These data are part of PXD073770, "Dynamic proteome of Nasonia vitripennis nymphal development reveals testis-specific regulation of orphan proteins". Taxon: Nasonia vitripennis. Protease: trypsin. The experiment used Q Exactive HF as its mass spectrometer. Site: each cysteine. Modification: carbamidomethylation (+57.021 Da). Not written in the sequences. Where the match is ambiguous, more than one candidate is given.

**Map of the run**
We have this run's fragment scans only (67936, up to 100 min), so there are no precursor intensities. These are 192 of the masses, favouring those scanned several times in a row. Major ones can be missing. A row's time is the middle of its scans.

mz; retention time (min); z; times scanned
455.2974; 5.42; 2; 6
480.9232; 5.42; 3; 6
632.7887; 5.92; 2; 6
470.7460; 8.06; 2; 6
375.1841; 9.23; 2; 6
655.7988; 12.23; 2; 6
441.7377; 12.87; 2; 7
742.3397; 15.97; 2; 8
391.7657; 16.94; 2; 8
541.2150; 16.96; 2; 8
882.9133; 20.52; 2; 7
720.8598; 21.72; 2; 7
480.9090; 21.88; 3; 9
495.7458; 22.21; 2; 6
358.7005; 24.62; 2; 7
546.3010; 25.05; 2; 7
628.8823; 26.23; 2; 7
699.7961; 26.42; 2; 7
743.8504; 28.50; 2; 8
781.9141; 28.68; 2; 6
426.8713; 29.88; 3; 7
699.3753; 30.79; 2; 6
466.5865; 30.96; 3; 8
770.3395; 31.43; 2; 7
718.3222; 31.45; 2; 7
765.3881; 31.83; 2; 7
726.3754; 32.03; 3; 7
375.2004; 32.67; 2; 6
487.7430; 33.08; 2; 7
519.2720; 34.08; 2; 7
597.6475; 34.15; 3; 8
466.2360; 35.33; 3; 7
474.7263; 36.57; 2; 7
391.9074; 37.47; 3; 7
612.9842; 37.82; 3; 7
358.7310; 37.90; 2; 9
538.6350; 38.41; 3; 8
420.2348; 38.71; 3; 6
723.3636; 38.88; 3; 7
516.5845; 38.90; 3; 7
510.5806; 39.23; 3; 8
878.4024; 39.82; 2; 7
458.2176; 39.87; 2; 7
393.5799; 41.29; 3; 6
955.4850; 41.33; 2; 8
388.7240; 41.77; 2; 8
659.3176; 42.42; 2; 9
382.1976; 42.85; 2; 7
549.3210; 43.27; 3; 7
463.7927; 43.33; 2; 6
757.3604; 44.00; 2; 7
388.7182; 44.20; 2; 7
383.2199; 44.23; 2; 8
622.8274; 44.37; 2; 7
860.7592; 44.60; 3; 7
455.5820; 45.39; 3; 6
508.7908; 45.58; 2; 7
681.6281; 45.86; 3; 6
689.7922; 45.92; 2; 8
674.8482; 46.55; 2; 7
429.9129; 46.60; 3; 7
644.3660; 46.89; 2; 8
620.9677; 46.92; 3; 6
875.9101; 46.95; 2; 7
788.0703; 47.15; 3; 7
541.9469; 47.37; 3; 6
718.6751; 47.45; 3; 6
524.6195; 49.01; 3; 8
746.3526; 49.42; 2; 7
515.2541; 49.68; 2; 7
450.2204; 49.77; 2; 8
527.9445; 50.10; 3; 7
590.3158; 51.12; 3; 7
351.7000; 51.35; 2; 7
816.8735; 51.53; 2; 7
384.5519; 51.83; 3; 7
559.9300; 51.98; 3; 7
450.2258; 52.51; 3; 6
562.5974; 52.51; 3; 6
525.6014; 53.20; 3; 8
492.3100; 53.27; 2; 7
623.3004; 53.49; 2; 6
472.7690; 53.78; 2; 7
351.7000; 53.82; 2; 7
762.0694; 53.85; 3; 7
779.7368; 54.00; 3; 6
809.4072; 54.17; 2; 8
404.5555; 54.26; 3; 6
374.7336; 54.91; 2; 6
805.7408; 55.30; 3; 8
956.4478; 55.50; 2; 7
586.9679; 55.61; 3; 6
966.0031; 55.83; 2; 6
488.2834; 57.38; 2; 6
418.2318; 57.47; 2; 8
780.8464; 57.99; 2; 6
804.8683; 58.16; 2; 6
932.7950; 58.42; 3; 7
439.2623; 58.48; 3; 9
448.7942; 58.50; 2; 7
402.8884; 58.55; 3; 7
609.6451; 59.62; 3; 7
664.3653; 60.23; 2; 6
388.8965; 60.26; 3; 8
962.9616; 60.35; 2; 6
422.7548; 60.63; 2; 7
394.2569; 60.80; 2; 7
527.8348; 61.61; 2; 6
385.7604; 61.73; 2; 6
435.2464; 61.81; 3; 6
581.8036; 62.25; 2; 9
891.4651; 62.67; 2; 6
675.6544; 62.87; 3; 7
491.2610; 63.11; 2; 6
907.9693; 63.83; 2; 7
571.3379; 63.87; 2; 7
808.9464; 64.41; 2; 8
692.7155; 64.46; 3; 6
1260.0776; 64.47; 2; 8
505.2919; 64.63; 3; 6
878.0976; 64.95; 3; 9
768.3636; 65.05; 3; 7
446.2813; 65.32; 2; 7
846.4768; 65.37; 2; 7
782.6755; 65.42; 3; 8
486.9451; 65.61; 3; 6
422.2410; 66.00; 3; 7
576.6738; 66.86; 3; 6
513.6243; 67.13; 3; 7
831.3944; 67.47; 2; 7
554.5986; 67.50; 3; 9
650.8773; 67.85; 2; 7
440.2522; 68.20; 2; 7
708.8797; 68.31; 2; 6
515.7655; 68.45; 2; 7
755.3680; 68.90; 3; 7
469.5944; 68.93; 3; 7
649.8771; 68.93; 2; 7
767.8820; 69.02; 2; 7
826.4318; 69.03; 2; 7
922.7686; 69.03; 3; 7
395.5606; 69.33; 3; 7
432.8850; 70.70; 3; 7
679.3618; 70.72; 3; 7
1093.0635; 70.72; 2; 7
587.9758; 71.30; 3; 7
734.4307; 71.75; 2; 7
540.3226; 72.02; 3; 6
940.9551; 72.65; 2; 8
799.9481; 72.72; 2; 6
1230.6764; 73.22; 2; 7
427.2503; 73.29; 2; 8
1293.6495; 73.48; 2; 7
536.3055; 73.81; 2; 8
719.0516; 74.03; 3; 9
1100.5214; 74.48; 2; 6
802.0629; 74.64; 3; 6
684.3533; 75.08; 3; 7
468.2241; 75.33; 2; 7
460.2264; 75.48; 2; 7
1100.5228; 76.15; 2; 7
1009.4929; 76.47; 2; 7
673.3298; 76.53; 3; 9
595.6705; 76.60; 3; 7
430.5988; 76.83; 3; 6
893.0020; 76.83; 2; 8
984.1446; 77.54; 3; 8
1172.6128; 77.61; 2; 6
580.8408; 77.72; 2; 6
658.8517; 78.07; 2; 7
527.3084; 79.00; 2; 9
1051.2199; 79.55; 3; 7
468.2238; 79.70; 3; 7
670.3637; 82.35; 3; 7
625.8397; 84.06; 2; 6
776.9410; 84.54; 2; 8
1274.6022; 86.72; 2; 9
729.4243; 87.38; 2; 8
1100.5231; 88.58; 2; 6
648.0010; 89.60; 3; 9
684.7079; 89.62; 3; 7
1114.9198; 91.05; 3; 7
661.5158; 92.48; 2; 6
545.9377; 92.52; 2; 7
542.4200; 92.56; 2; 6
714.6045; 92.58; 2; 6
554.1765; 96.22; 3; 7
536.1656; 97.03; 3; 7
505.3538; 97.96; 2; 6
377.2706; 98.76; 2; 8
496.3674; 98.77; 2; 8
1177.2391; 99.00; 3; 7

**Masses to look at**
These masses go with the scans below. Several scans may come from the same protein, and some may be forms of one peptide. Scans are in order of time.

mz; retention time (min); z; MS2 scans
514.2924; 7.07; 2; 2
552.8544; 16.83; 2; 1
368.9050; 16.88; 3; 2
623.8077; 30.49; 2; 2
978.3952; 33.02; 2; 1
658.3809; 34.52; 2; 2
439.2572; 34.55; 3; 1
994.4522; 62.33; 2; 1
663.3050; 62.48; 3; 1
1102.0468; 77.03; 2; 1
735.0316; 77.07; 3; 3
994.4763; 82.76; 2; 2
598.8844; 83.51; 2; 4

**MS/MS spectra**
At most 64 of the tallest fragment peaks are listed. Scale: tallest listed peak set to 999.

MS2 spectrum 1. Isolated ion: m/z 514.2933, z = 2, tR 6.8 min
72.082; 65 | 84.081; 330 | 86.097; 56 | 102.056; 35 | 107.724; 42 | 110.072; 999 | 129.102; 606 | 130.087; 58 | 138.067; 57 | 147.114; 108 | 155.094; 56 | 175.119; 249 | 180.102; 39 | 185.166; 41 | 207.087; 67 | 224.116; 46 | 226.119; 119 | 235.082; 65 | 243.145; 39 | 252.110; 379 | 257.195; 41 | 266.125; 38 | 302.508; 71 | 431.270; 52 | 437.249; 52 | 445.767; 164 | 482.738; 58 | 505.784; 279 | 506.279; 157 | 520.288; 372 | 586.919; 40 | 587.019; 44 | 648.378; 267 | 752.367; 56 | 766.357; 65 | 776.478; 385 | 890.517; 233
First choice: HNKKPTFR (very high)
Peak annotations:
72.082; 65 [none] | 84.081; 330 [K-17 immonium] | 86.097; 56 [none] | 102.056; 35 [none] | 107.724; 42 [none] | 110.072; 999 [H immonium] | 129.102; 606 [none] | 130.087; 58 [none] | 138.067; 57 [none] | 147.114; 108 [none] | 155.094; 56 [none] | 175.119; 249 [y1] | 180.102; 39 [none] | 185.166; 41 [none] | 207.087; 67 [none] | 224.116; 46 [a2] | 226.119; 119 [none] | 235.082; 65 [b2-17] | 243.145; 39 [int(NK)] | 252.110; 379 [b2] | 257.195; 41 [none] | 266.125; 38 [none] | 302.508; 71 [none] | 431.270; 52 [none] | 437.249; 52 [y7-17^2] | 445.767; 164 [y7^2] | 482.738; 58 [none] | 505.784; 279 [parent-17^2] | 506.279; 157 [none] | 520.288; 372 [y4] | 586.919; 40 [none] | 587.019; 44 [none] | 648.378; 267 [y5] | 752.367; 56 [none] | 766.357; 65 [none] | 776.478; 385 [y6] | 890.517; 233 [y7]

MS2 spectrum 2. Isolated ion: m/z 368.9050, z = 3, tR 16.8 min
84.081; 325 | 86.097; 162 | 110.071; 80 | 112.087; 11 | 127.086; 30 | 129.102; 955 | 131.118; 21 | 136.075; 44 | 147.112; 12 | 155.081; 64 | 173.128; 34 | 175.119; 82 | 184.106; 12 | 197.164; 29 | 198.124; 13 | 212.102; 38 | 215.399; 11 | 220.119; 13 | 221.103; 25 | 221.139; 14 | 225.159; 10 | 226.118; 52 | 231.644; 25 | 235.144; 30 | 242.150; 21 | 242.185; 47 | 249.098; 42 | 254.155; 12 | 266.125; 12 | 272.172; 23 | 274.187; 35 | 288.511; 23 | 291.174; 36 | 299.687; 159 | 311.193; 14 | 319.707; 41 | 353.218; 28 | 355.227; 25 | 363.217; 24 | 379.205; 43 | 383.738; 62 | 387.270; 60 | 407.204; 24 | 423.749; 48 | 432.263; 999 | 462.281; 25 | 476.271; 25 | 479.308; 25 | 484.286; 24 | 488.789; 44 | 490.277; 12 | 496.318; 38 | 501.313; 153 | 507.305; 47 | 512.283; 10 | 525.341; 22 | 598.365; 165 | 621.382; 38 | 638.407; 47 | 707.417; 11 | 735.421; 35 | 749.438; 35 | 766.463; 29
First choice: LKPGAPIRPR (very high)
Peak annotations:
84.081; 325 [K-17 immonium] | 86.097; 162 [L/I immonium] | 110.071; 80 [none] | 112.087; 11 [R-17 immonium] | 127.086; 30 [none] | 129.102; 955 [none] | 131.118; 21 [none] | 136.075; 44 [none] | 147.112; 12 [none] | 155.081; 64 [none] | 173.128; 34 [none] | 175.119; 82 [y1] | 184.106; 12 [none] | 197.164; 29 [none] | 198.124; 13 [none] | 212.102; 38 [none] | 215.399; 11 [none] | 220.119; 13 [none] | 221.103; 25 [none] | 221.139; 14 [none] | 225.159; 10 [b2-17] | 226.118; 52 [int(PGA)] | 231.644; 25 [none] | 235.144; 30 [none] | 242.150; 21 [none] | 242.185; 47 [b2] | 249.098; 42 [none] | 254.155; 12 [none] | 266.125; 12 [none] | 272.172; 23 [y2] | 274.187; 35 [none] | 288.511; 23 [y8^3] | 291.174; 36 [none] | 299.687; 159 [none] | 311.193; 14 [y5-17^2] | 319.707; 41 [y5^2] | 353.218; 28 [none] | 355.227; 25 [y6^2] | 363.217; 24 [none] | 379.205; 43 [none] | 383.738; 62 [y7^2] | 387.270; 60 [none] | 407.204; 24 [none] | 423.749; 48 [y8-17^2] | 432.263; 999 [y8^2] | 462.281; 25 [none] | 476.271; 25 [none] | 479.308; 25 [none] | 484.286; 24 [none] | 488.789; 44 [none] | 490.277; 12 [none] | 496.318; 38 [y9^2] | 501.313; 153 [none] | 507.305; 47 [none] | 512.283; 10 [none] | 525.341; 22 [none] | 598.365; 165 [none] | 621.382; 38 [y5-17] | 638.407; 47 [y5] | 707.417; 11 [none] | 735.421; 35 [none] | 749.438; 35 [y7-17] | 766.463; 29 [y7]

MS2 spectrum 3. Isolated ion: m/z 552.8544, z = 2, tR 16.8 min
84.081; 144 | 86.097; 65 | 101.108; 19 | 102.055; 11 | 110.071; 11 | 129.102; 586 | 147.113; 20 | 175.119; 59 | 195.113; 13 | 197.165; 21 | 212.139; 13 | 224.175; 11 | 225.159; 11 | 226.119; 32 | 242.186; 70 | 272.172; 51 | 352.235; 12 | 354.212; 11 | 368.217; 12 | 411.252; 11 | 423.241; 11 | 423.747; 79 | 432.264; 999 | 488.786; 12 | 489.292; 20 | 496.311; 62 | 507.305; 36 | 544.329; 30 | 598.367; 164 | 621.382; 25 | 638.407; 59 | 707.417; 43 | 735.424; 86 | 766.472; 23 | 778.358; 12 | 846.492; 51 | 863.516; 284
Same neutral mass as scan 2, in a different charge state and at about the same time. Recurring here: that scan's b2, y1, y2, y5, y7, y8^2 and y9^2.
First choice: LKPGAPIRPR (very high)
Peak annotations:
84.081; 144 [K-17 immonium] | 86.097; 65 [L/I immonium] | 101.108; 19 [K immonium] | 102.055; 11 [none] | 110.071; 11 [none] | 129.102; 586 [none] | 147.113; 20 [none] | 175.119; 59 [y1] | 195.113; 13 [none] | 197.165; 21 [none] | 212.139; 13 [none] | 224.175; 11 [b2-18] | 225.159; 11 [b2-17] | 226.119; 32 [int(PGA)] | 242.186; 70 [b2] | 272.172; 51 [y2] | 352.235; 12 [none] | 354.212; 11 [int(KPGA)] | 368.217; 12 [none] | 411.252; 11 [none] | 423.241; 11 [none] | 423.747; 79 [y8-17^2] | 432.264; 999 [y8^2] | 488.786; 12 [none] | 489.292; 20 [none] | 496.311; 62 [y9^2] | 507.305; 36 [none] | 544.329; 30 [none] | 598.367; 164 [none] | 621.382; 25 [y5-17] | 638.407; 59 [y5] | 707.417; 43 [none] | 735.424; 86 [none] | 766.472; 23 [y7] | 778.358; 12 [none] | 846.492; 51 [y8-17] | 863.516; 284 [y8]

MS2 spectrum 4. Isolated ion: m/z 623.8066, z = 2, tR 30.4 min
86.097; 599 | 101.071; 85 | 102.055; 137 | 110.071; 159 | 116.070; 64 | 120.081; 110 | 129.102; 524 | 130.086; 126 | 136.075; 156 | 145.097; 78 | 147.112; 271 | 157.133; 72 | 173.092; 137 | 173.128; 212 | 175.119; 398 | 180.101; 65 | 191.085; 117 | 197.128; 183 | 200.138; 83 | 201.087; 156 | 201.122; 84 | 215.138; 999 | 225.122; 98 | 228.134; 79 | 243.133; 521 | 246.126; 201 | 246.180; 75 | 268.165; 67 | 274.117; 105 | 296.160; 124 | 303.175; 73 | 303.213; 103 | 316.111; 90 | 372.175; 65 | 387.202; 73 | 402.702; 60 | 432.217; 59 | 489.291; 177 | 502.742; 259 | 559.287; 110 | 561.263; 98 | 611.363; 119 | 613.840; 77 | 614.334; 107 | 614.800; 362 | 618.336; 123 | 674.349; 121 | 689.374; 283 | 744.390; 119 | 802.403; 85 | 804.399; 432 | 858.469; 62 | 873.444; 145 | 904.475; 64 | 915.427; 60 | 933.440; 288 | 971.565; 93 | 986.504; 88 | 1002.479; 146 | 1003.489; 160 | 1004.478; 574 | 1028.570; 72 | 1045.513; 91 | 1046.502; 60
First choice: ELAEDAEWKR (very high)
Peak annotations:
86.097; 599 [L/I immonium] | 101.071; 85 [none] | 102.055; 137 [a1] | 110.071; 159 [none] | 116.070; 64 [none] | 120.081; 110 [none] | 129.102; 524 [none] | 130.086; 126 [none] | 136.075; 156 [none] | 145.097; 78 [none] | 147.112; 271 [none] | 157.133; 72 [none] | 173.092; 137 [int(AE-28)] | 173.128; 212 [none] | 175.119; 398 [y1] | 180.101; 65 [none] | 191.085; 117 [none] | 197.128; 183 [none] | 200.138; 83 [none] | 201.087; 156 [int(AE)] | 201.122; 84 [none] | 215.138; 999 [a2] | 225.122; 98 [b2-18] | 228.134; 79 [none] | 243.133; 521 [b2] | 246.126; 201 [none] | 246.180; 75 [none] | 268.165; 67 [none] | 274.117; 105 [none] | 296.160; 124 [b3-18] | 303.175; 73 [none] | 303.213; 103 [y2] | 316.111; 90 [int(AED)] | 372.175; 65 [none] | 387.202; 73 [none] | 402.702; 60 [y6^2] | 432.217; 59 [none] | 489.291; 177 [y3] | 502.742; 259 [y8^2] | 559.287; 110 [y9^2] | 561.263; 98 [none] | 611.363; 119 [none] | 613.840; 77 [none] | 614.334; 107 [none] | 614.800; 362 [parent-18^2] | 618.336; 123 [y4] | 674.349; 121 [none] | 689.374; 283 [y5] | 744.390; 119 [none] | 802.403; 85 [none] | 804.399; 432 [y6] | 858.469; 62 [none] | 873.444; 145 [none] | 904.475; 64 [none] | 915.427; 60 [y7-18] | 933.440; 288 [y7] | 971.565; 93 [none] | 986.504; 88 [none] | 1002.479; 146 [none] | 1003.489; 160 [none] | 1004.478; 574 [y8] | 1028.570; 72 [none] | 1045.513; 91 [none] | 1046.502; 60 [none]

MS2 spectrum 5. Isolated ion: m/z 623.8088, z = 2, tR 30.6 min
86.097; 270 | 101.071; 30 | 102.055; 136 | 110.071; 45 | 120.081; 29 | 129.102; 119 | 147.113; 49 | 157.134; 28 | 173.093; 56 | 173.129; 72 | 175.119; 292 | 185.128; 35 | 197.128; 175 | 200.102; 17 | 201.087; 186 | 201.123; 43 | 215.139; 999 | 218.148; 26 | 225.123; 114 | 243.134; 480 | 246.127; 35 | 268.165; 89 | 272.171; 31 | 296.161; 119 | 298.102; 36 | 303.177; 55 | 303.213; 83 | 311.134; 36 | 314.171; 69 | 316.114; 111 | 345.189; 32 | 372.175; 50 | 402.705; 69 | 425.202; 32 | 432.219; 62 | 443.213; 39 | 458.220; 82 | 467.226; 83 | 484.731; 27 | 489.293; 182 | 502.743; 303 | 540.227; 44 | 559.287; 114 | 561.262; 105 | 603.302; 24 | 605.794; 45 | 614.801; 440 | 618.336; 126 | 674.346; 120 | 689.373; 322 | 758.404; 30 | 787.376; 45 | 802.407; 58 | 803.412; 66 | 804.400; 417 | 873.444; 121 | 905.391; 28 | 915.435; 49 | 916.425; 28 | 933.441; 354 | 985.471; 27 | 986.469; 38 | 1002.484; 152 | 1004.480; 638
Same precursor as scan 4 and at about the same time. Shared peaks include that scan's y4, y5, y6, y6^2, y7, y8, y8^2 and y9^2.
First choice: ELAEDAEWKR (very high)
Peak annotations:
86.097; 270 [L/I immonium] | 101.071; 30 [none] | 102.055; 136 [a1] | 110.071; 45 [none] | 120.081; 29 [none] | 129.102; 119 [none] | 147.113; 49 [none] | 157.134; 28 [int(LA-28)] | 173.093; 56 [int(AE-28)] | 173.129; 72 [none] | 175.119; 292 [y1] | 185.128; 35 [int(LA)] | 197.128; 175 [none] | 200.102; 17 [none] | 201.087; 186 [int(AE)] | 201.123; 43 [none] | 215.139; 999 [a2] | 218.148; 26 [none] | 225.123; 114 [b2-18] | 243.134; 480 [b2] | 246.127; 35 [none] | 268.165; 89 [none] | 272.171; 31 [none] | 296.161; 119 [b3-18] | 298.102; 36 [int(AED-18)] | 303.177; 55 [none] | 303.213; 83 [y2] | 311.134; 36 [none] | 314.171; 69 [b3] | 316.114; 111 [int(AED)] | 345.189; 32 [y5^2] | 372.175; 50 [none] | 402.705; 69 [y6^2] | 425.202; 32 [b4-18] | 432.219; 62 [none] | 443.213; 39 [b4] | 458.220; 82 [y7-18^2] | 467.226; 83 [y7^2] | 484.731; 27 [none] | 489.293; 182 [y3] | 502.743; 303 [y8^2] | 540.227; 44 [b5-18] | 559.287; 114 [y9^2] | 561.262; 105 [none] | 603.302; 24 [none] | 605.794; 45 [none] | 614.801; 440 [parent-18^2] | 618.336; 126 [y4] | 674.346; 120 [none] | 689.373; 322 [y5] | 758.404; 30 [none] | 787.376; 45 [y6-17] | 802.407; 58 [none] | 803.412; 66 [none] | 804.400; 417 [y6] | 873.444; 121 [none] | 905.391; 28 [none] | 915.435; 49 [y7-18] | 916.425; 28 [none] | 933.441; 354 [y7] | 985.471; 27 [none] | 986.469; 38 [y8-18] | 1002.484; 152 [none] | 1004.480; 638 [y8]

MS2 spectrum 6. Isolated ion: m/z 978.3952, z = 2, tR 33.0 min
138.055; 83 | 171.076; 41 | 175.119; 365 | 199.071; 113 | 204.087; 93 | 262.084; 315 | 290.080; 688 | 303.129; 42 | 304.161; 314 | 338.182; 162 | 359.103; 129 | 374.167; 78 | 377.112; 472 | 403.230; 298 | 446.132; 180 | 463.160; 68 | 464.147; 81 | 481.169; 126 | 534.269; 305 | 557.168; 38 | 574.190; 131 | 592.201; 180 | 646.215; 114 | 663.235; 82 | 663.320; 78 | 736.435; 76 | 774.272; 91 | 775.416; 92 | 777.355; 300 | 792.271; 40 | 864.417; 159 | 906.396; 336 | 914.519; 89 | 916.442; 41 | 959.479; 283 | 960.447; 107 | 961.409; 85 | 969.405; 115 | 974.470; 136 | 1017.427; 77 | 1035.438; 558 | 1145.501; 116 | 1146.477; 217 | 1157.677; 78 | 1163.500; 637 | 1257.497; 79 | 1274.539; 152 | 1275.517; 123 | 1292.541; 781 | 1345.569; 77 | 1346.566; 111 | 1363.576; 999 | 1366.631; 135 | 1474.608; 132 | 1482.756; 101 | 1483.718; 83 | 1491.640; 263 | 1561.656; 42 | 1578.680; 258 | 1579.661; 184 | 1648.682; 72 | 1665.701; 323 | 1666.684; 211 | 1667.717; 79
First choice: CESSQAEQEENEMVER picked at isotope +1 (very high)
Peak annotations:
138.055; 83 [none] | 171.076; 41 [none] | 175.119; 365 [y1] | 199.071; 113 [none] | 204.087; 93 [none] | 262.084; 315 [a2] | 290.080; 688 [b2] | 303.129; 42 [int(SSQ)] | 304.161; 314 [y2] | 338.182; 162 [none] | 359.103; 129 [b3-18] | 374.167; 78 [int(SSQA)] | 377.112; 472 [b3] | 403.230; 298 [y3] | 446.132; 180 [b4-18] | 463.160; 68 [none] | 464.147; 81 [b4] | 481.169; 126 [none] | 534.269; 305 [y4] | 557.168; 38 [none] | 574.190; 131 [b5-18] | 592.201; 180 [b5] | 646.215; 114 [b6-17] | 663.235; 82 [b6] | 663.320; 78 [none] | 736.435; 76 [none] | 774.272; 91 [b7-18] | 775.416; 92 [none] | 777.355; 300 [y6] | 792.271; 40 [none] | 864.417; 159 [none] | 906.396; 336 [y7] | 914.519; 89 [none] | 916.442; 41 [none] | 959.479; 283 [none] | 960.447; 107 [none] | 961.409; 85 [none] | 969.405; 115 [none] | 974.470; 136 [none] | 1017.427; 77 [y8-18] | 1035.438; 558 [y8] | 1145.501; 116 [none] | 1146.477; 217 [y9-17] | 1157.677; 78 [none] | 1163.500; 637 [y9] | 1257.497; 79 [none] | 1274.539; 152 [y10-18] | 1275.517; 123 [y10-17] | 1292.541; 781 [y10] | 1345.569; 77 [y11-18] | 1346.566; 111 [y11-18 13C] | 1363.576; 999 [y11] | 1366.631; 135 [none] | 1474.608; 132 [y12-17] | 1482.756; 101 [none] | 1483.718; 83 [none] | 1491.640; 263 [y12] | 1561.656; 42 [none] | 1578.680; 258 [y13] | 1579.661; 184 [none] | 1648.682; 72 [y14-17] | 1665.701; 323 [y14] | 1666.684; 211 [none] | 1667.717; 79 [none]

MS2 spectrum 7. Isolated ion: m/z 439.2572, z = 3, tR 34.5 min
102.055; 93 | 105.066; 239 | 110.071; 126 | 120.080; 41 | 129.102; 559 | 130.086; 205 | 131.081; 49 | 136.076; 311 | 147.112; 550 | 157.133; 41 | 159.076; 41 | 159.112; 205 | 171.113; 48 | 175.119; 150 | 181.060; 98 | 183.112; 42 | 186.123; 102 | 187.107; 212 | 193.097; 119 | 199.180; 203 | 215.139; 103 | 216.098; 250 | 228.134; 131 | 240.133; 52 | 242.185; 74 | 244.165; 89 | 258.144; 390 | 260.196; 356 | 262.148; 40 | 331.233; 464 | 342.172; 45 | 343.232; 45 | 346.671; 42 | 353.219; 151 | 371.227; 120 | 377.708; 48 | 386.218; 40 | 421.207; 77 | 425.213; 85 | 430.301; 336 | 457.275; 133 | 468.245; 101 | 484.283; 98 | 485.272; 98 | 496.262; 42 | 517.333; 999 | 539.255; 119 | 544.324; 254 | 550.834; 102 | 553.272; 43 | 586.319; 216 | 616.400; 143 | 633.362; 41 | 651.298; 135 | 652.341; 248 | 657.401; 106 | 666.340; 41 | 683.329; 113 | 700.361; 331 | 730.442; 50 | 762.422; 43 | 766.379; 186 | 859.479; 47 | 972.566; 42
First choice: SQKLENVSVALK (very high)
Peak annotations:
102.055; 93 [E immonium] | 105.066; 239 [none] | 110.071; 126 [none] | 120.080; 41 [none] | 129.102; 559 [y1-18] | 130.086; 205 [y1-17] | 131.081; 49 [none] | 136.076; 311 [none] | 147.112; 550 [y1] | 157.133; 41 [none] | 159.076; 41 [none] | 159.112; 205 [int(VS-28)] | 171.113; 48 [int(VA)] | 175.119; 150 [none] | 181.060; 98 [none] | 183.112; 42 [none] | 186.123; 102 [none] | 187.107; 212 [int(VS)] | 193.097; 119 [none] | 199.180; 203 [none] | 215.139; 103 [none] | 216.098; 250 [b2] | 228.134; 131 [none] | 240.133; 52 [int(SVA-18)] | 242.185; 74 [y2-18] | 244.165; 89 [none] | 258.144; 390 [int(SVA)] | 260.196; 356 [y2] | 262.148; 40 [none] | 331.233; 464 [y3] | 342.172; 45 [b6-17^2] | 343.232; 45 [none] | 346.671; 42 [none] | 353.219; 151 [int(KLE-18)] | 371.227; 120 [int(KLE)] | 377.708; 48 [none] | 386.218; 40 [none] | 421.207; 77 [none] | 425.213; 85 [none] | 430.301; 336 [y4] | 457.275; 133 [b4] | 468.245; 101 [none] | 484.283; 98 [none] | 485.272; 98 [int(KLEN)] | 496.262; 42 [none] | 517.333; 999 [y5] | 539.255; 119 [none] | 544.324; 254 [none] | 550.834; 102 [y10^2] | 553.272; 43 [none] | 586.319; 216 [b5] | 616.400; 143 [y6] | 633.362; 41 [none] | 651.298; 135 [none] | 652.341; 248 [none] | 657.401; 106 [none] | 666.340; 41 [none] | 683.329; 113 [b6-17] | 700.361; 331 [b6] | 730.442; 50 [y7] | 762.422; 43 [none] | 766.379; 186 [none] | 859.479; 47 [y8] | 972.566; 42 [y9]

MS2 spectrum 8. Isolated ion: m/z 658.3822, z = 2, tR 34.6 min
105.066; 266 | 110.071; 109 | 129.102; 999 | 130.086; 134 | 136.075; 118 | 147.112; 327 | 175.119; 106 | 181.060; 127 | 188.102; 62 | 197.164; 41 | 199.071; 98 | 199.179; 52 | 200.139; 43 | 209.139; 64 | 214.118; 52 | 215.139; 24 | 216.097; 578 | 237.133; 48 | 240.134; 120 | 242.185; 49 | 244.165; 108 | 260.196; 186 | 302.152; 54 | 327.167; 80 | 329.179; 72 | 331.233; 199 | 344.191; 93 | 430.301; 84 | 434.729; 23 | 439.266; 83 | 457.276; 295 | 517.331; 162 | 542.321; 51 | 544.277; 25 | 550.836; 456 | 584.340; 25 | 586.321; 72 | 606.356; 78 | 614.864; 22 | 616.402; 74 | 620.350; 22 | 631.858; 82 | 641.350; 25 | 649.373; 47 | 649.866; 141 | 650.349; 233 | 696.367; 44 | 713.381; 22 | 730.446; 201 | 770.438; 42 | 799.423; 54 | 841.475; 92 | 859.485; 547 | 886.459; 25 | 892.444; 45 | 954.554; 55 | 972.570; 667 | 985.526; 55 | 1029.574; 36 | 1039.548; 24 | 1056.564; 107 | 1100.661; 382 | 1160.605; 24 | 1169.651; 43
The same neutral mass as scan 7, at another charge and at about the same time. Recurring here: that scan's y3, y4, y5, y6, y7, y8, y9 and y10^2.
First choice: SQKLENVSVALK (very high)
Peak annotations:
105.066; 266 [none] | 110.071; 109 [none] | 129.102; 999 [y1-18] | 130.086; 134 [y1-17] | 136.075; 118 [none] | 147.112; 327 [y1] | 175.119; 106 [none] | 181.060; 127 [none] | 188.102; 62 [a2] | 197.164; 41 [none] | 199.071; 98 [b2-17] | 199.179; 52 [none] | 200.139; 43 [none] | 209.139; 64 [none] | 214.118; 52 [int(NV)] | 215.139; 24 [none] | 216.097; 578 [b2] | 237.133; 48 [none] | 240.134; 120 [none] | 242.185; 49 [y2-18] | 244.165; 108 [none] | 260.196; 186 [y2] | 302.152; 54 [none] | 327.167; 80 [b3-17] | 329.179; 72 [none] | 331.233; 199 [y3] | 344.191; 93 [b3] | 430.301; 84 [y4] | 434.729; 23 [b8-18^2] | 439.266; 83 [b4-18] | 457.276; 295 [b4] | 517.331; 162 [y5] | 542.321; 51 [y10-17^2] | 544.277; 25 [none] | 550.836; 456 [y10^2] | 584.340; 25 [none] | 586.321; 72 [b5] | 606.356; 78 [y11-17^2] | 614.864; 22 [y11^2] | 616.402; 74 [y6] | 620.350; 22 [none] | 631.858; 82 [none] | 641.350; 25 [none] | 649.373; 47 [parent-18^2] | 649.866; 141 [parent-17^2] | 650.349; 233 [none] | 696.367; 44 [none] | 713.381; 22 [none] | 730.446; 201 [y7] | 770.438; 42 [none] | 799.423; 54 [b7] | 841.475; 92 [y8-18] | 859.485; 547 [y8] | 886.459; 25 [b8] | 892.444; 45 [none] | 954.554; 55 [y9-18] | 972.570; 667 [y9] | 985.526; 55 [b9] | 1029.574; 36 [none] | 1039.548; 24 [b10-17] | 1056.564; 107 [b10] | 1100.661; 382 [y10] | 1160.605; 24 [none] | 1169.651; 43 [b11]

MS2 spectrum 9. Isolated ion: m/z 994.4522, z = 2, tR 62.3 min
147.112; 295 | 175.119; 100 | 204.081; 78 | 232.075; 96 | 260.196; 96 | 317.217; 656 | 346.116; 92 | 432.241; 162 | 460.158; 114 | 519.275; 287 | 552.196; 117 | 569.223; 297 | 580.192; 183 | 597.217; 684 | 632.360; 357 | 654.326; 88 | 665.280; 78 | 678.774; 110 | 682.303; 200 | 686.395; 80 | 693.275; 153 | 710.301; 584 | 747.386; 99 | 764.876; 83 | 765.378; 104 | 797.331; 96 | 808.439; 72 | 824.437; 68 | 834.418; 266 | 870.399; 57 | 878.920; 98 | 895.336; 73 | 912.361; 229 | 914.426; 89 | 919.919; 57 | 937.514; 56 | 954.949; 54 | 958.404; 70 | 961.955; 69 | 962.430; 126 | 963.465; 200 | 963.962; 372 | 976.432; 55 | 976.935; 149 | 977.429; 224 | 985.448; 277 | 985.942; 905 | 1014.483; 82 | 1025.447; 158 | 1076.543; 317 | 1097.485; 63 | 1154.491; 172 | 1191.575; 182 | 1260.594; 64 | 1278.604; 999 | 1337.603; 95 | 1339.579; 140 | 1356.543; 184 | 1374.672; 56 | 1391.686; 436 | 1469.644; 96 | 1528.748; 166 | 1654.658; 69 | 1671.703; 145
First choice: CANNHISDLESDLSDGLK (very high)
Peak annotations:
147.112; 295 [y1] | 175.119; 100 [none] | 204.081; 78 [a2] | 232.075; 96 [b2] | 260.196; 96 [y2] | 317.217; 656 [y3] | 346.116; 92 [b3] | 432.241; 162 [y4] | 460.158; 114 [b4] | 519.275; 287 [y5] | 552.196; 117 [none] | 569.223; 297 [a5] | 580.192; 183 [b5-17] | 597.217; 684 [b5] | 632.360; 357 [y6] | 654.326; 88 [none] | 665.280; 78 [none] | 678.774; 110 [b12^2] | 682.303; 200 [a6] | 686.395; 80 [none] | 693.275; 153 [b6-17] | 710.301; 584 [b6] | 747.386; 99 [y7] | 764.876; 83 [y14^2] | 765.378; 104 [y14^2 13C] | 797.331; 96 [b7] | 808.439; 72 [none] | 824.437; 68 [none] | 834.418; 266 [y8] | 870.399; 57 [y16-17^2] | 878.920; 98 [y16^2] | 895.336; 73 [b8-17] | 912.361; 229 [b8] | 914.426; 89 [none] | 919.919; 57 [none] | 937.514; 56 [none] | 954.949; 54 [none] | 958.404; 70 [none] | 961.955; 69 [none] | 962.430; 126 [none] | 963.465; 200 [y9] | 963.962; 372 [none] | 976.432; 55 [none] | 976.935; 149 [none] | 977.429; 224 [none] | 985.448; 277 [parent-18^2] | 985.942; 905 [parent-17^2] | 1014.483; 82 [none] | 1025.447; 158 [b9] | 1076.543; 317 [y10] | 1097.485; 63 [none] | 1154.491; 172 [b10] | 1191.575; 182 [y11] | 1260.594; 64 [y12-18] | 1278.604; 999 [y12] | 1337.603; 95 [none] | 1339.579; 140 [none] | 1356.543; 184 [b12] | 1374.672; 56 [none] | 1391.686; 436 [y13] | 1469.644; 96 [none] | 1528.748; 166 [y14] | 1654.658; 69 [b15-17] | 1671.703; 145 [none]

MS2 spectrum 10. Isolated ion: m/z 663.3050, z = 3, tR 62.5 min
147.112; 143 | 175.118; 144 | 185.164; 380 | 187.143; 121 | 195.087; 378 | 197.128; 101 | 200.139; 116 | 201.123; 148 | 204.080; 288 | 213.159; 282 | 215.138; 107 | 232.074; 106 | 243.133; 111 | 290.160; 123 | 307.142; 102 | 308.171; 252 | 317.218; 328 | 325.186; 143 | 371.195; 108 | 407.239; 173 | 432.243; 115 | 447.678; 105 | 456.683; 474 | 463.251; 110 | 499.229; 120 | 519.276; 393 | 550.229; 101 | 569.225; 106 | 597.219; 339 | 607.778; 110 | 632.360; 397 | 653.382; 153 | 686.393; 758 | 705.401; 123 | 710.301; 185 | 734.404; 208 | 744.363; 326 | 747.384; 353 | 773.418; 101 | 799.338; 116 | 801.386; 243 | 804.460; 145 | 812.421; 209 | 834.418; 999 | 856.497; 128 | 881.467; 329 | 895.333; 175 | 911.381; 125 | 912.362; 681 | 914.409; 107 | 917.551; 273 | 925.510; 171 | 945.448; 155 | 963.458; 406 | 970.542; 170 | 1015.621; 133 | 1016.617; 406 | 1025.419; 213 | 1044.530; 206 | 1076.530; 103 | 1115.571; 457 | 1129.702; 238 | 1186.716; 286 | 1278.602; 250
The same neutral mass as scan 9, in a different charge state and at about the same time. Recurring here: that scan's y3, y4, y5, y6, y7, y8, y9 and y12.
First choice: CANNHISDLESDLSDGLK (very high)
Peak annotations:
147.112; 143 [y1] | 175.118; 144 [none] | 185.164; 380 [none] | 187.143; 121 [none] | 195.087; 378 [none] | 197.128; 101 [none] | 200.139; 116 [none] | 201.123; 148 [int(IS)] | 204.080; 288 [a2] | 213.159; 282 [none] | 215.138; 107 [int(LE-28)] | 232.074; 106 [b2] | 243.133; 111 [int(LE)] | 290.160; 123 [none] | 307.142; 102 [none] | 308.171; 252 [y6-17^2] | 317.218; 328 [y3] | 325.186; 143 [none] | 371.195; 108 [none] | 407.239; 173 [none] | 432.243; 115 [y4] | 447.678; 105 [b8-18^2] | 456.683; 474 [b8^2] | 463.251; 110 [none] | 499.229; 120 [none] | 519.276; 393 [y5] | 550.229; 101 [none] | 569.225; 106 [a5] | 597.219; 339 [b5] | 607.778; 110 [none] | 632.360; 397 [y6] | 653.382; 153 [none] | 686.393; 758 [none] | 705.401; 123 [none] | 710.301; 185 [b6] | 734.404; 208 [none] | 744.363; 326 [none] | 747.384; 353 [y7] | 773.418; 101 [none] | 799.338; 116 [none] | 801.386; 243 [none] | 804.460; 145 [none] | 812.421; 209 [none] | 834.418; 999 [y8] | 856.497; 128 [none] | 881.467; 329 [none] | 895.333; 175 [b8-17] | 911.381; 125 [none] | 912.362; 681 [b8] | 914.409; 107 [none] | 917.551; 273 [none] | 925.510; 171 [none] | 945.448; 155 [y9-18] | 963.458; 406 [y9] | 970.542; 170 [none] | 1015.621; 133 [none] | 1016.617; 406 [none] | 1025.419; 213 [none] | 1044.530; 206 [none] | 1076.530; 103 [none] | 1115.571; 457 [none] | 1129.702; 238 [none] | 1186.716; 286 [none] | 1278.602; 250 [y12]

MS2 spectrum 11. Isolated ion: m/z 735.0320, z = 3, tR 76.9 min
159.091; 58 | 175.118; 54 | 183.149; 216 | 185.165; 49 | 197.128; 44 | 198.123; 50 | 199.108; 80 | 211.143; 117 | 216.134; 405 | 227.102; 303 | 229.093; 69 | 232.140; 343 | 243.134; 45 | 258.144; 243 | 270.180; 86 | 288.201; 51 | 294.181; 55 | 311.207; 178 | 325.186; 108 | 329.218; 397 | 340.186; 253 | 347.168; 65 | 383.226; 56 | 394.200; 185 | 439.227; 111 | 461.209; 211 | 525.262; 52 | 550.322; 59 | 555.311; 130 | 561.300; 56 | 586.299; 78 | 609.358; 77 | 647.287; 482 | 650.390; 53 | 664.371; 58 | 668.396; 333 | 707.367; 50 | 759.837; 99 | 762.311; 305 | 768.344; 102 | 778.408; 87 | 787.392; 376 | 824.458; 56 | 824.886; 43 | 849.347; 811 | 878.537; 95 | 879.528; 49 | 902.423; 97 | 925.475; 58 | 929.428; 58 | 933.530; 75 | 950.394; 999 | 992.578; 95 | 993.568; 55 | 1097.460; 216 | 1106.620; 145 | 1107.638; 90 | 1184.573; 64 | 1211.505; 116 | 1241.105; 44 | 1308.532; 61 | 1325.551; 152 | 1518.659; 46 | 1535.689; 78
First choice: SKIPELPINNFTSDWNDGR (very high)
Peak annotations:
159.091; 58 [W immonium] | 175.118; 54 [y1] | 183.149; 216 [int(IP-28)] | 185.165; 49 [none] | 197.128; 44 [none] | 198.123; 50 [b2-18] | 199.108; 80 [b2-17] | 211.143; 117 [int(IP)] | 216.134; 405 [b2] | 227.102; 303 [int(PE)] | 229.093; 69 [int(NN)] | 232.140; 343 [y2] | 243.134; 45 [int(EL)] | 258.144; 243 [none] | 270.180; 86 [none] | 288.201; 51 [none] | 294.181; 55 [none] | 311.207; 178 [b3-18] | 325.186; 108 [int(PIN)] | 329.218; 397 [b3] | 340.186; 253 [int(IPE)] | 347.168; 65 [y3] | 383.226; 56 [b7^2] | 394.200; 185 [none] | 439.227; 111 [int(PINN)] | 461.209; 211 [y4] | 525.262; 52 [none] | 550.322; 59 [int(PELPI)] | 555.311; 130 [b5] | 561.300; 56 [none] | 586.299; 78 [int(PINNF)] | 609.358; 77 [none] | 647.287; 482 [y5] | 650.390; 53 [b6-18] | 664.371; 58 [none] | 668.396; 333 [b6] | 707.367; 50 [none] | 759.837; 99 [y13-17^2] | 762.311; 305 [y6] | 768.344; 102 [y13^2] | 778.408; 87 [none] | 787.392; 376 [none] | 824.458; 56 [none] | 824.886; 43 [y14^2] | 849.347; 811 [y7] | 878.537; 95 [b8] | 879.528; 49 [none] | 902.423; 97 [none] | 925.475; 58 [none] | 929.428; 58 [y16-17^2] | 933.530; 75 [none] | 950.394; 999 [y8] | 992.578; 95 [b9] | 993.568; 55 [none] | 1097.460; 216 [y9] | 1106.620; 145 [b10] | 1107.638; 90 [none] | 1184.573; 64 [none] | 1211.505; 116 [y10] | 1241.105; 44 [none] | 1308.532; 61 [y11-17] | 1325.551; 152 [y11] | 1518.659; 46 [y13-17] | 1535.689; 78 [y13]

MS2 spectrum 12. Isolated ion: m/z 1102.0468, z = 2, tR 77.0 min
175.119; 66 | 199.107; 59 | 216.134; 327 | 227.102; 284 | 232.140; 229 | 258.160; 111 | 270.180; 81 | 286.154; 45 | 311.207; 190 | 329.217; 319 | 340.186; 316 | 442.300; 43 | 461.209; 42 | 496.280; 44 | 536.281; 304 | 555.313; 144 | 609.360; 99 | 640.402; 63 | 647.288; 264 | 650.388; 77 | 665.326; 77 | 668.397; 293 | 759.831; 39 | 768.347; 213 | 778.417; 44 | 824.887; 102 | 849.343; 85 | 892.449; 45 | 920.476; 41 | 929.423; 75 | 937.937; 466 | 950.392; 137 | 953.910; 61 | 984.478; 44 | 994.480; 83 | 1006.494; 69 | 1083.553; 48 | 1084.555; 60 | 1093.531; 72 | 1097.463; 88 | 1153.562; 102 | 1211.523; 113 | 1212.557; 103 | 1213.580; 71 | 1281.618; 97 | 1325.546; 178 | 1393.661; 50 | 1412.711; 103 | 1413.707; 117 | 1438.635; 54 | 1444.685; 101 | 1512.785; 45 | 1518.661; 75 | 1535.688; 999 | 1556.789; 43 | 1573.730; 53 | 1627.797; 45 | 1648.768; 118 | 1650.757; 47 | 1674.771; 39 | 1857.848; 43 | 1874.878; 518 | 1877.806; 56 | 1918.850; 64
The same neutral mass as scan 11, at another charge and at about the same time. The peaks in common include that scan's y5, y7, y8, y9, y11, y13, y13^2 and y14^2.
First choice: SKIPELPINNFTSDWNDGR (very high)
Peak annotations:
175.119; 66 [y1] | 199.107; 59 [b2-17] | 216.134; 327 [b2] | 227.102; 284 [int(PE)] | 232.140; 229 [y2] | 258.160; 111 [none] | 270.180; 81 [none] | 286.154; 45 [none] | 311.207; 190 [b3-18] | 329.217; 319 [b3] | 340.186; 316 [int(IPE)] | 442.300; 43 [none] | 461.209; 42 [y4] | 496.280; 44 [none] | 536.281; 304 [none] | 555.313; 144 [b5] | 609.360; 99 [none] | 640.402; 63 [a6] | 647.288; 264 [y5] | 650.388; 77 [b6-18] | 665.326; 77 [none] | 668.397; 293 [b6] | 759.831; 39 [y13-17^2] | 768.347; 213 [y13^2] | 778.417; 44 [none] | 824.887; 102 [y14^2] | 849.343; 85 [y7] | 892.449; 45 [none] | 920.476; 41 [none] | 929.423; 75 [y16-17^2] | 937.937; 466 [y16^2] | 950.392; 137 [y8] | 953.910; 61 [none] | 984.478; 44 [none] | 994.480; 83 [y17^2] | 1006.494; 69 [none] | 1083.553; 48 [none] | 1084.555; 60 [none] | 1093.531; 72 [parent-17^2] | 1097.463; 88 [y9] | 1153.562; 102 [none] | 1211.523; 113 [none] | 1212.557; 103 [none] | 1213.580; 71 [none] | 1281.618; 97 [none] | 1325.546; 178 [y11] | 1393.661; 50 [none] | 1412.711; 103 [none] | 1413.707; 117 [none] | 1438.635; 54 [y12] | 1444.685; 101 [none] | 1512.785; 45 [none] | 1518.661; 75 [y13-17] | 1535.688; 999 [y13] | 1556.789; 43 [b14] | 1573.730; 53 [none] | 1627.797; 45 [none] | 1648.768; 118 [y14] | 1650.757; 47 [none] | 1674.771; 39 [none] | 1857.848; 43 [y16-17] | 1874.878; 518 [y16] | 1877.806; 56 [none] | 1918.850; 64 [none]

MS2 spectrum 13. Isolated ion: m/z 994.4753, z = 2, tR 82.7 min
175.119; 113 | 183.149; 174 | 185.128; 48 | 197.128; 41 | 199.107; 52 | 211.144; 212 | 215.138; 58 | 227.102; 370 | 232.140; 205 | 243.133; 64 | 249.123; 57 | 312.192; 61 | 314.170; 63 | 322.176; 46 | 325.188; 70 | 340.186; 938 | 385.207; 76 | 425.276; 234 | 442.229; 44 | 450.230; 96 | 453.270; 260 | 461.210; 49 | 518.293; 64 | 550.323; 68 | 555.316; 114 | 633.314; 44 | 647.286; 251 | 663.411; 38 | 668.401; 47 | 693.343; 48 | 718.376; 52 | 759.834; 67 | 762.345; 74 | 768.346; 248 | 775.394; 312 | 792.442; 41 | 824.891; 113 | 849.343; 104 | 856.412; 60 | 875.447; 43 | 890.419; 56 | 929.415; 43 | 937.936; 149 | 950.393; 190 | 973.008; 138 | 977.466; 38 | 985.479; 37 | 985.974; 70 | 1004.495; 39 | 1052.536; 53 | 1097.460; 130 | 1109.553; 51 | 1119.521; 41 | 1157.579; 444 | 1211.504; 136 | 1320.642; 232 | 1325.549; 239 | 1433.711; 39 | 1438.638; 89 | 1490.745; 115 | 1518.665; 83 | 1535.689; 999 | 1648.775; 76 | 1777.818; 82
Compared with scan 11, this peptide measures about 215.14 Da lighter. The peaks in common include scan 11's y7, y8, y9, y10, y11, y13, y13^2 and y14^2. Shifted by that mass: scan 11's b8 to 663.411 (b6 here).
First choice: IPELPINNFTSDWNDGR (very high)
Peak annotations:
175.119; 113 [y1] | 183.149; 174 [a2] | 185.128; 48 [none] | 197.128; 41 [none] | 199.107; 52 [int(PE-28)] | 211.144; 212 [b2] | 215.138; 58 [int(EL-28)] | 227.102; 370 [int(PE)] | 232.140; 205 [y2] | 243.133; 64 [int(EL)] | 249.123; 57 [int(FT)] | 312.192; 61 [a3] | 314.170; 63 [none] | 322.176; 46 [b3-18] | 325.188; 70 [int(PIN)] | 340.186; 938 [b3] | 385.207; 76 [none] | 425.276; 234 [a4] | 442.229; 44 [none] | 450.230; 96 [none] | 453.270; 260 [b4] | 461.210; 49 [y4] | 518.293; 64 [none] | 550.323; 68 [b5] | 555.316; 114 [none] | 633.314; 44 [none] | 647.286; 251 [y5] | 663.411; 38 [b6] | 668.401; 47 [none] | 693.343; 48 [none] | 718.376; 52 [none] | 759.834; 67 [y13-17^2] | 762.345; 74 [none] | 768.346; 248 [y13^2] | 775.394; 312 [none] | 792.442; 41 [none] | 824.891; 113 [y14^2] | 849.343; 104 [y7] | 856.412; 60 [none] | 875.447; 43 [none] | 890.419; 56 [none] | 929.415; 43 [y16-17^2] | 937.936; 149 [y16^2] | 950.393; 190 [y8] | 973.008; 138 [none] | 977.466; 38 [none] | 985.479; 37 [parent-18^2] | 985.974; 70 [parent-17^2] | 1004.495; 39 [none] | 1052.536; 53 [none] | 1097.460; 130 [y9] | 1109.553; 51 [none] | 1119.521; 41 [none] | 1157.579; 444 [none] | 1211.504; 136 [y10] | 1320.642; 232 [none] | 1325.549; 239 [y11] | 1433.711; 39 [none] | 1438.638; 89 [y12] | 1490.745; 115 [none] | 1518.665; 83 [y13-17] | 1535.689; 999 [y13] | 1648.775; 76 [y14] | 1777.818; 82 [y15]
Probably co-isolated: AIAELGIYPAVDPLDSTSR, 2+, precursor 994.52. Ions: b2 185.128, b4 385.207, y4 450.230, b6 555.316, b7 668.401, y7 775.394, y8 890.419, y11 1157.579, y12 1320.642, y14 1490.745

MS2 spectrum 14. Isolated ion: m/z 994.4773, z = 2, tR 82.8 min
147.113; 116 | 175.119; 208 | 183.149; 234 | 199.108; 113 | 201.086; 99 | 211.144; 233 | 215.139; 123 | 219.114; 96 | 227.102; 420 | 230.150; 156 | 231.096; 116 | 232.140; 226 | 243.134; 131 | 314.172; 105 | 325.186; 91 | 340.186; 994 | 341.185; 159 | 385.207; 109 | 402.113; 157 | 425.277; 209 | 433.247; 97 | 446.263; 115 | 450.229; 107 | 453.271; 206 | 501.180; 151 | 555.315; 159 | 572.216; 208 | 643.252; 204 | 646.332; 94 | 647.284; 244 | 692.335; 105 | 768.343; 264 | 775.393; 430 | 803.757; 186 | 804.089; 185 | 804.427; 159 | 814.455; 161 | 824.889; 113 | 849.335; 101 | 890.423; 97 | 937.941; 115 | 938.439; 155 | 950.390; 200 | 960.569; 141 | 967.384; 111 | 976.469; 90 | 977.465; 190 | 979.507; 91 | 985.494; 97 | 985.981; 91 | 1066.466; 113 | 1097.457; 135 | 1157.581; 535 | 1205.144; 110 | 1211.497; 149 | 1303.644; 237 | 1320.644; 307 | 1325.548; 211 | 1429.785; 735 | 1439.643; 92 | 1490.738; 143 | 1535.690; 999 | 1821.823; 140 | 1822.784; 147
The same precursor as scan 13 and at about the same time. The peaks in common include scan 13's y8, y9, y10, y11, y13, y13^2, y14^2 and y16^2.
First choice: IPELPINNFTSDWNDGR (very high)
Peak annotations:
147.113; 116 [none] | 175.119; 208 [y1] | 183.149; 234 [a2] | 199.108; 113 [none] | 201.086; 99 [none] | 211.144; 233 [b2] | 215.139; 123 [none] | 219.114; 96 [none] | 227.102; 420 [none] | 230.150; 156 [none] | 231.096; 116 [none] | 232.140; 226 [y2] | 243.134; 131 [none] | 314.172; 105 [none] | 325.186; 91 [int(PIN)] | 340.186; 994 [b3] | 341.185; 159 [none] | 385.207; 109 [none] | 402.113; 157 [none] | 425.277; 209 [a4] | 433.247; 97 [none] | 446.263; 115 [none] | 450.229; 107 [none] | 453.271; 206 [b4] | 501.180; 151 [none] | 555.315; 159 [none] | 572.216; 208 [none] | 643.252; 204 [none] | 646.332; 94 [none] | 647.284; 244 [y5] | 692.335; 105 [none] | 768.343; 264 [y13^2] | 775.393; 430 [none] | 803.757; 186 [none] | 804.089; 185 [none] | 804.427; 159 [none] | 814.455; 161 [none] | 824.889; 113 [y14^2] | 849.335; 101 [y7] | 890.423; 97 [none] | 937.941; 115 [y16^2] | 938.439; 155 [y16^2 13C] | 950.390; 200 [y8] | 960.569; 141 [none] | 967.384; 111 [none] | 976.469; 90 [none] | 977.465; 190 [none] | 979.507; 91 [none] | 985.494; 97 [none] | 985.981; 91 [parent-17^2] | 1066.466; 113 [none] | 1097.457; 135 [y9] | 1157.581; 535 [none] | 1205.144; 110 [none] | 1211.497; 149 [y10] | 1303.644; 237 [none] | 1320.644; 307 [none] | 1325.548; 211 [y11] | 1429.785; 735 [none] | 1439.643; 92 [none] | 1490.738; 143 [none] | 1535.690; 999 [y13] | 1821.823; 140 [none] | 1822.784; 147 [none]
Probably co-isolated: AIAELGIYPAVDPLDSTSR, 2+, precursor 994.52. Ions: b4 385.207, y4 450.229, b6 555.315, y7 775.393, y8 890.423, y11 1157.581, y12 1320.644, y14 1490.738

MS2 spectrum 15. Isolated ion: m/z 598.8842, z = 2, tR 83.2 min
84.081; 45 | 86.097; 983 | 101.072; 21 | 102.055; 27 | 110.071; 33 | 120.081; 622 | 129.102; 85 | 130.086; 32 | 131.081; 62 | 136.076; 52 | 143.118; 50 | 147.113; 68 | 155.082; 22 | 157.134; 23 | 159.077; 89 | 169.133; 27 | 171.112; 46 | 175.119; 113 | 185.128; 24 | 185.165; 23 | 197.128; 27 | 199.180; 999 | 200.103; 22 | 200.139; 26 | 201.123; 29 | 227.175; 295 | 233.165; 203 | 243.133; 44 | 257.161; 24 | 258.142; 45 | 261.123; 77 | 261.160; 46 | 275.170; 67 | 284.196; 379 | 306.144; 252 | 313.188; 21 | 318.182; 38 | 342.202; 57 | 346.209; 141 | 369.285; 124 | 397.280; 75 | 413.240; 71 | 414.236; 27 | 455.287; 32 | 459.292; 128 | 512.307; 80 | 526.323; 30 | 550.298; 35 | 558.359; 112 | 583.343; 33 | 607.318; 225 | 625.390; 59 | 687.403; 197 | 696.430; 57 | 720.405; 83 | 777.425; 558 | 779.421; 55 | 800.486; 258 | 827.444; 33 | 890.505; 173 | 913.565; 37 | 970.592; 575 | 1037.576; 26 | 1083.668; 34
First choice: LIGLIEVLAQK (very high)
Peak annotations:
84.081; 45 [K-17 immonium] | 86.097; 983 [L/I immonium] | 101.072; 21 [Q immonium] | 102.055; 27 [E immonium] | 110.071; 33 [none] | 120.081; 622 [none] | 129.102; 85 [y1-18] | 130.086; 32 [y1-17] | 131.081; 62 [none] | 136.076; 52 [none] | 143.118; 50 [int(IG-28)] | 147.113; 68 [y1] | 155.082; 22 [none] | 157.134; 23 [int(LA-28)] | 159.077; 89 [none] | 169.133; 27 [none] | 171.112; 46 [int(IG)] | 175.119; 113 [none] | 185.128; 24 [int(LA)] | 185.165; 23 [none] | 197.128; 27 [none] | 199.180; 999 [a2] | 200.103; 22 [int(AQ)] | 200.139; 26 [none] | 201.123; 29 [none] | 227.175; 295 [b2] | 233.165; 203 [none] | 243.133; 44 [int(IE)] | 257.161; 24 [y2-18] | 258.142; 45 [y2-17] | 261.123; 77 [none] | 261.160; 46 [none] | 275.170; 67 [y2] | 284.196; 379 [b3] | 306.144; 252 [none] | 313.188; 21 [int(LAQ)] | 318.182; 38 [none] | 342.202; 57 [int(IEV)] | 346.209; 141 [y3] | 369.285; 124 [a4] | 397.280; 75 [b4] | 413.240; 71 [int(GLIE)] | 414.236; 27 [none] | 455.287; 32 [int(LIEV)] | 459.292; 128 [y4] | 512.307; 80 [none] | 526.323; 30 [none] | 550.298; 35 [none] | 558.359; 112 [y5] | 583.343; 33 [none] | 607.318; 225 [none] | 625.390; 59 [none] | 687.403; 197 [y6] | 696.430; 57 [none] | 720.405; 83 [none] | 777.425; 558 [none] | 779.421; 55 [none] | 800.486; 258 [y7] | 827.444; 33 [none] | 890.505; 173 [none] | 913.565; 37 [y8] | 970.592; 575 [y9] | 1037.576; 26 [none] | 1083.668; 34 [y10]
Probably co-isolated: SAFIGLGFLDR, 2+, precursor 598.33. Ions: b2 159.077, y1 175.119, b3 306.144, y4 550.298, y5 607.318, y6 720.405, y7 777.425, y8 890.505, y9 1037.576

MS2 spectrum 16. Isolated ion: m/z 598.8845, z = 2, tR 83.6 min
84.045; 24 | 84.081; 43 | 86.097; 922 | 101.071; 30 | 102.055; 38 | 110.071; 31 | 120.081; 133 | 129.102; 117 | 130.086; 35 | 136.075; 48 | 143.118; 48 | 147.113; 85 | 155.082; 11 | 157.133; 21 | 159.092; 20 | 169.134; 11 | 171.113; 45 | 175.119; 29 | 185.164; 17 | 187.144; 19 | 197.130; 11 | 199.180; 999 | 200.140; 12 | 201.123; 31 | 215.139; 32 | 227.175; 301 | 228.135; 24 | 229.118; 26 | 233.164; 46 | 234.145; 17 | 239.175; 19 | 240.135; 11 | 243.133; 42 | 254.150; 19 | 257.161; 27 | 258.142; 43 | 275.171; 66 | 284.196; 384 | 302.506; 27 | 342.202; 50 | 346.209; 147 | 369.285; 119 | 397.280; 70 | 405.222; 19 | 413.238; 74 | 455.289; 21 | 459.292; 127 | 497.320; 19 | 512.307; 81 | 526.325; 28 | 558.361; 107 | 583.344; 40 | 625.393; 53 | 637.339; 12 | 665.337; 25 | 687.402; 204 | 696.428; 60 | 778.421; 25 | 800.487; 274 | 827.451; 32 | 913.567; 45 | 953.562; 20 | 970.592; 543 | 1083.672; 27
The same precursor as scan 15 and at about the same time. Shared peaks include scan 15's y3, y4, y5, y6, y7, y8, y9 and y10.
First choice: LIGLIEVLAQK (very high)
Peak annotations:
84.045; 24 [E-18 immonium] | 84.081; 43 [K-17 immonium] | 86.097; 922 [L/I immonium] | 101.071; 30 [Q immonium] | 102.055; 38 [E immonium] | 110.071; 31 [none] | 120.081; 133 [none] | 129.102; 117 [y1-18] | 130.086; 35 [y1-17] | 136.075; 48 [none] | 143.118; 48 [int(IG-28)] | 147.113; 85 [y1] | 155.082; 11 [none] | 157.133; 21 [none] | 159.092; 20 [none] | 169.134; 11 [none] | 171.113; 45 [int(IG)] | 175.119; 29 [none] | 185.164; 17 [none] | 187.144; 19 [none] | 197.130; 11 [none] | 199.180; 999 [a2] | 200.140; 12 [none] | 201.123; 31 [int(EV-28)] | 215.139; 32 [int(IE-28)] | 227.175; 301 [b2] | 228.135; 24 [none] | 229.118; 26 [int(EV)] | 233.164; 46 [none] | 234.145; 17 [none] | 239.175; 19 [none] | 240.135; 11 [none] | 243.133; 42 [int(IE)] | 254.150; 19 [none] | 257.161; 27 [y2-18] | 258.142; 43 [y2-17] | 275.171; 66 [y2] | 284.196; 384 [b3] | 302.506; 27 [none] | 342.202; 50 [int(IEV)] | 346.209; 147 [y3] | 369.285; 119 [a4] | 397.280; 70 [b4] | 405.222; 19 [none] | 413.238; 74 [int(GLIE)] | 455.289; 21 [int(LIEV)] | 459.292; 127 [y4] | 497.320; 19 [none] | 512.307; 81 [none] | 526.325; 28 [none] | 558.361; 107 [y5] | 583.344; 40 [none] | 625.393; 53 [none] | 637.339; 12 [none] | 665.337; 25 [none] | 687.402; 204 [y6] | 696.428; 60 [none] | 778.421; 25 [none] | 800.487; 274 [y7] | 827.451; 32 [none] | 913.567; 45 [y8] | 953.562; 20 [y9-17] | 970.592; 543 [y9] | 1083.672; 27 [y10]

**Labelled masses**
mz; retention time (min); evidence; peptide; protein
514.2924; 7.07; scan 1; HNKKPTFR; Calponin-homology (CH) domain-containing protein (A0A7M7LQ93)
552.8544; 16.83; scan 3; LKPGAPIRPR; Calponin-homology (CH) domain-containing protein (A0A7M7LQ93)
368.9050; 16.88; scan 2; LKPGAPIRPR; Calponin-homology (CH) domain-containing protein (A0A7M7LQ93)
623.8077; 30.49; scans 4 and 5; ELAEDAEWKR; Calponin-homology (CH) domain-containing protein (A0A7M7LQ93)
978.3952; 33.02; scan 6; CESSQAEQEENEMVER picked at isotope +1; Calponin-homology (CH) domain-containing protein (A0A7M7LQ93)
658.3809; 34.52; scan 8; SQKLENVSVALK; Calponin-homology (CH) domain-containing protein (A0A7M7LQ93)
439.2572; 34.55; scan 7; SQKLENVSVALK; Calponin-homology (CH) domain-containing protein (A0A7M7LQ93)
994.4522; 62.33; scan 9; CANNHISDLESDLSDGLK; Calponin-homology (CH) domain-containing protein (A0A7M7LQ93)
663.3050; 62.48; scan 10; CANNHISDLESDLSDGLK; Calponin-homology (CH) domain-containing protein (A0A7M7LQ93)
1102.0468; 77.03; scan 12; SKIPELPINNFTSDWNDGR; Calponin-homology (CH) domain-containing protein (A0A7M7LQ93)
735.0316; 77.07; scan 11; SKIPELPINNFTSDWNDGR; Calponin-homology (CH) domain-containing protein (A0A7M7LQ93)
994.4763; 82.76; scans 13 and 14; IPELPINNFTSDWNDGR; Calponin-homology (CH) domain-containing protein (A0A7M7LQ93)
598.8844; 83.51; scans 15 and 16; LIGLIEVLAQK; Calponin-homology (CH) domain-containing protein (A0A7M7LQ93)

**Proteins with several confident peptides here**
- Scans 1, 2, 3, 4, 5, 6, 7, 8, 9, 10, 11, 12, 13, 14, 15 and 16: 9 peptides of Calponin-homology (CH) domain-containing protein (A0A7M7LQ93). These scans cover residues 10-35, 51-79, 84-103, 169-187 and 260-269 of its 2242 residues.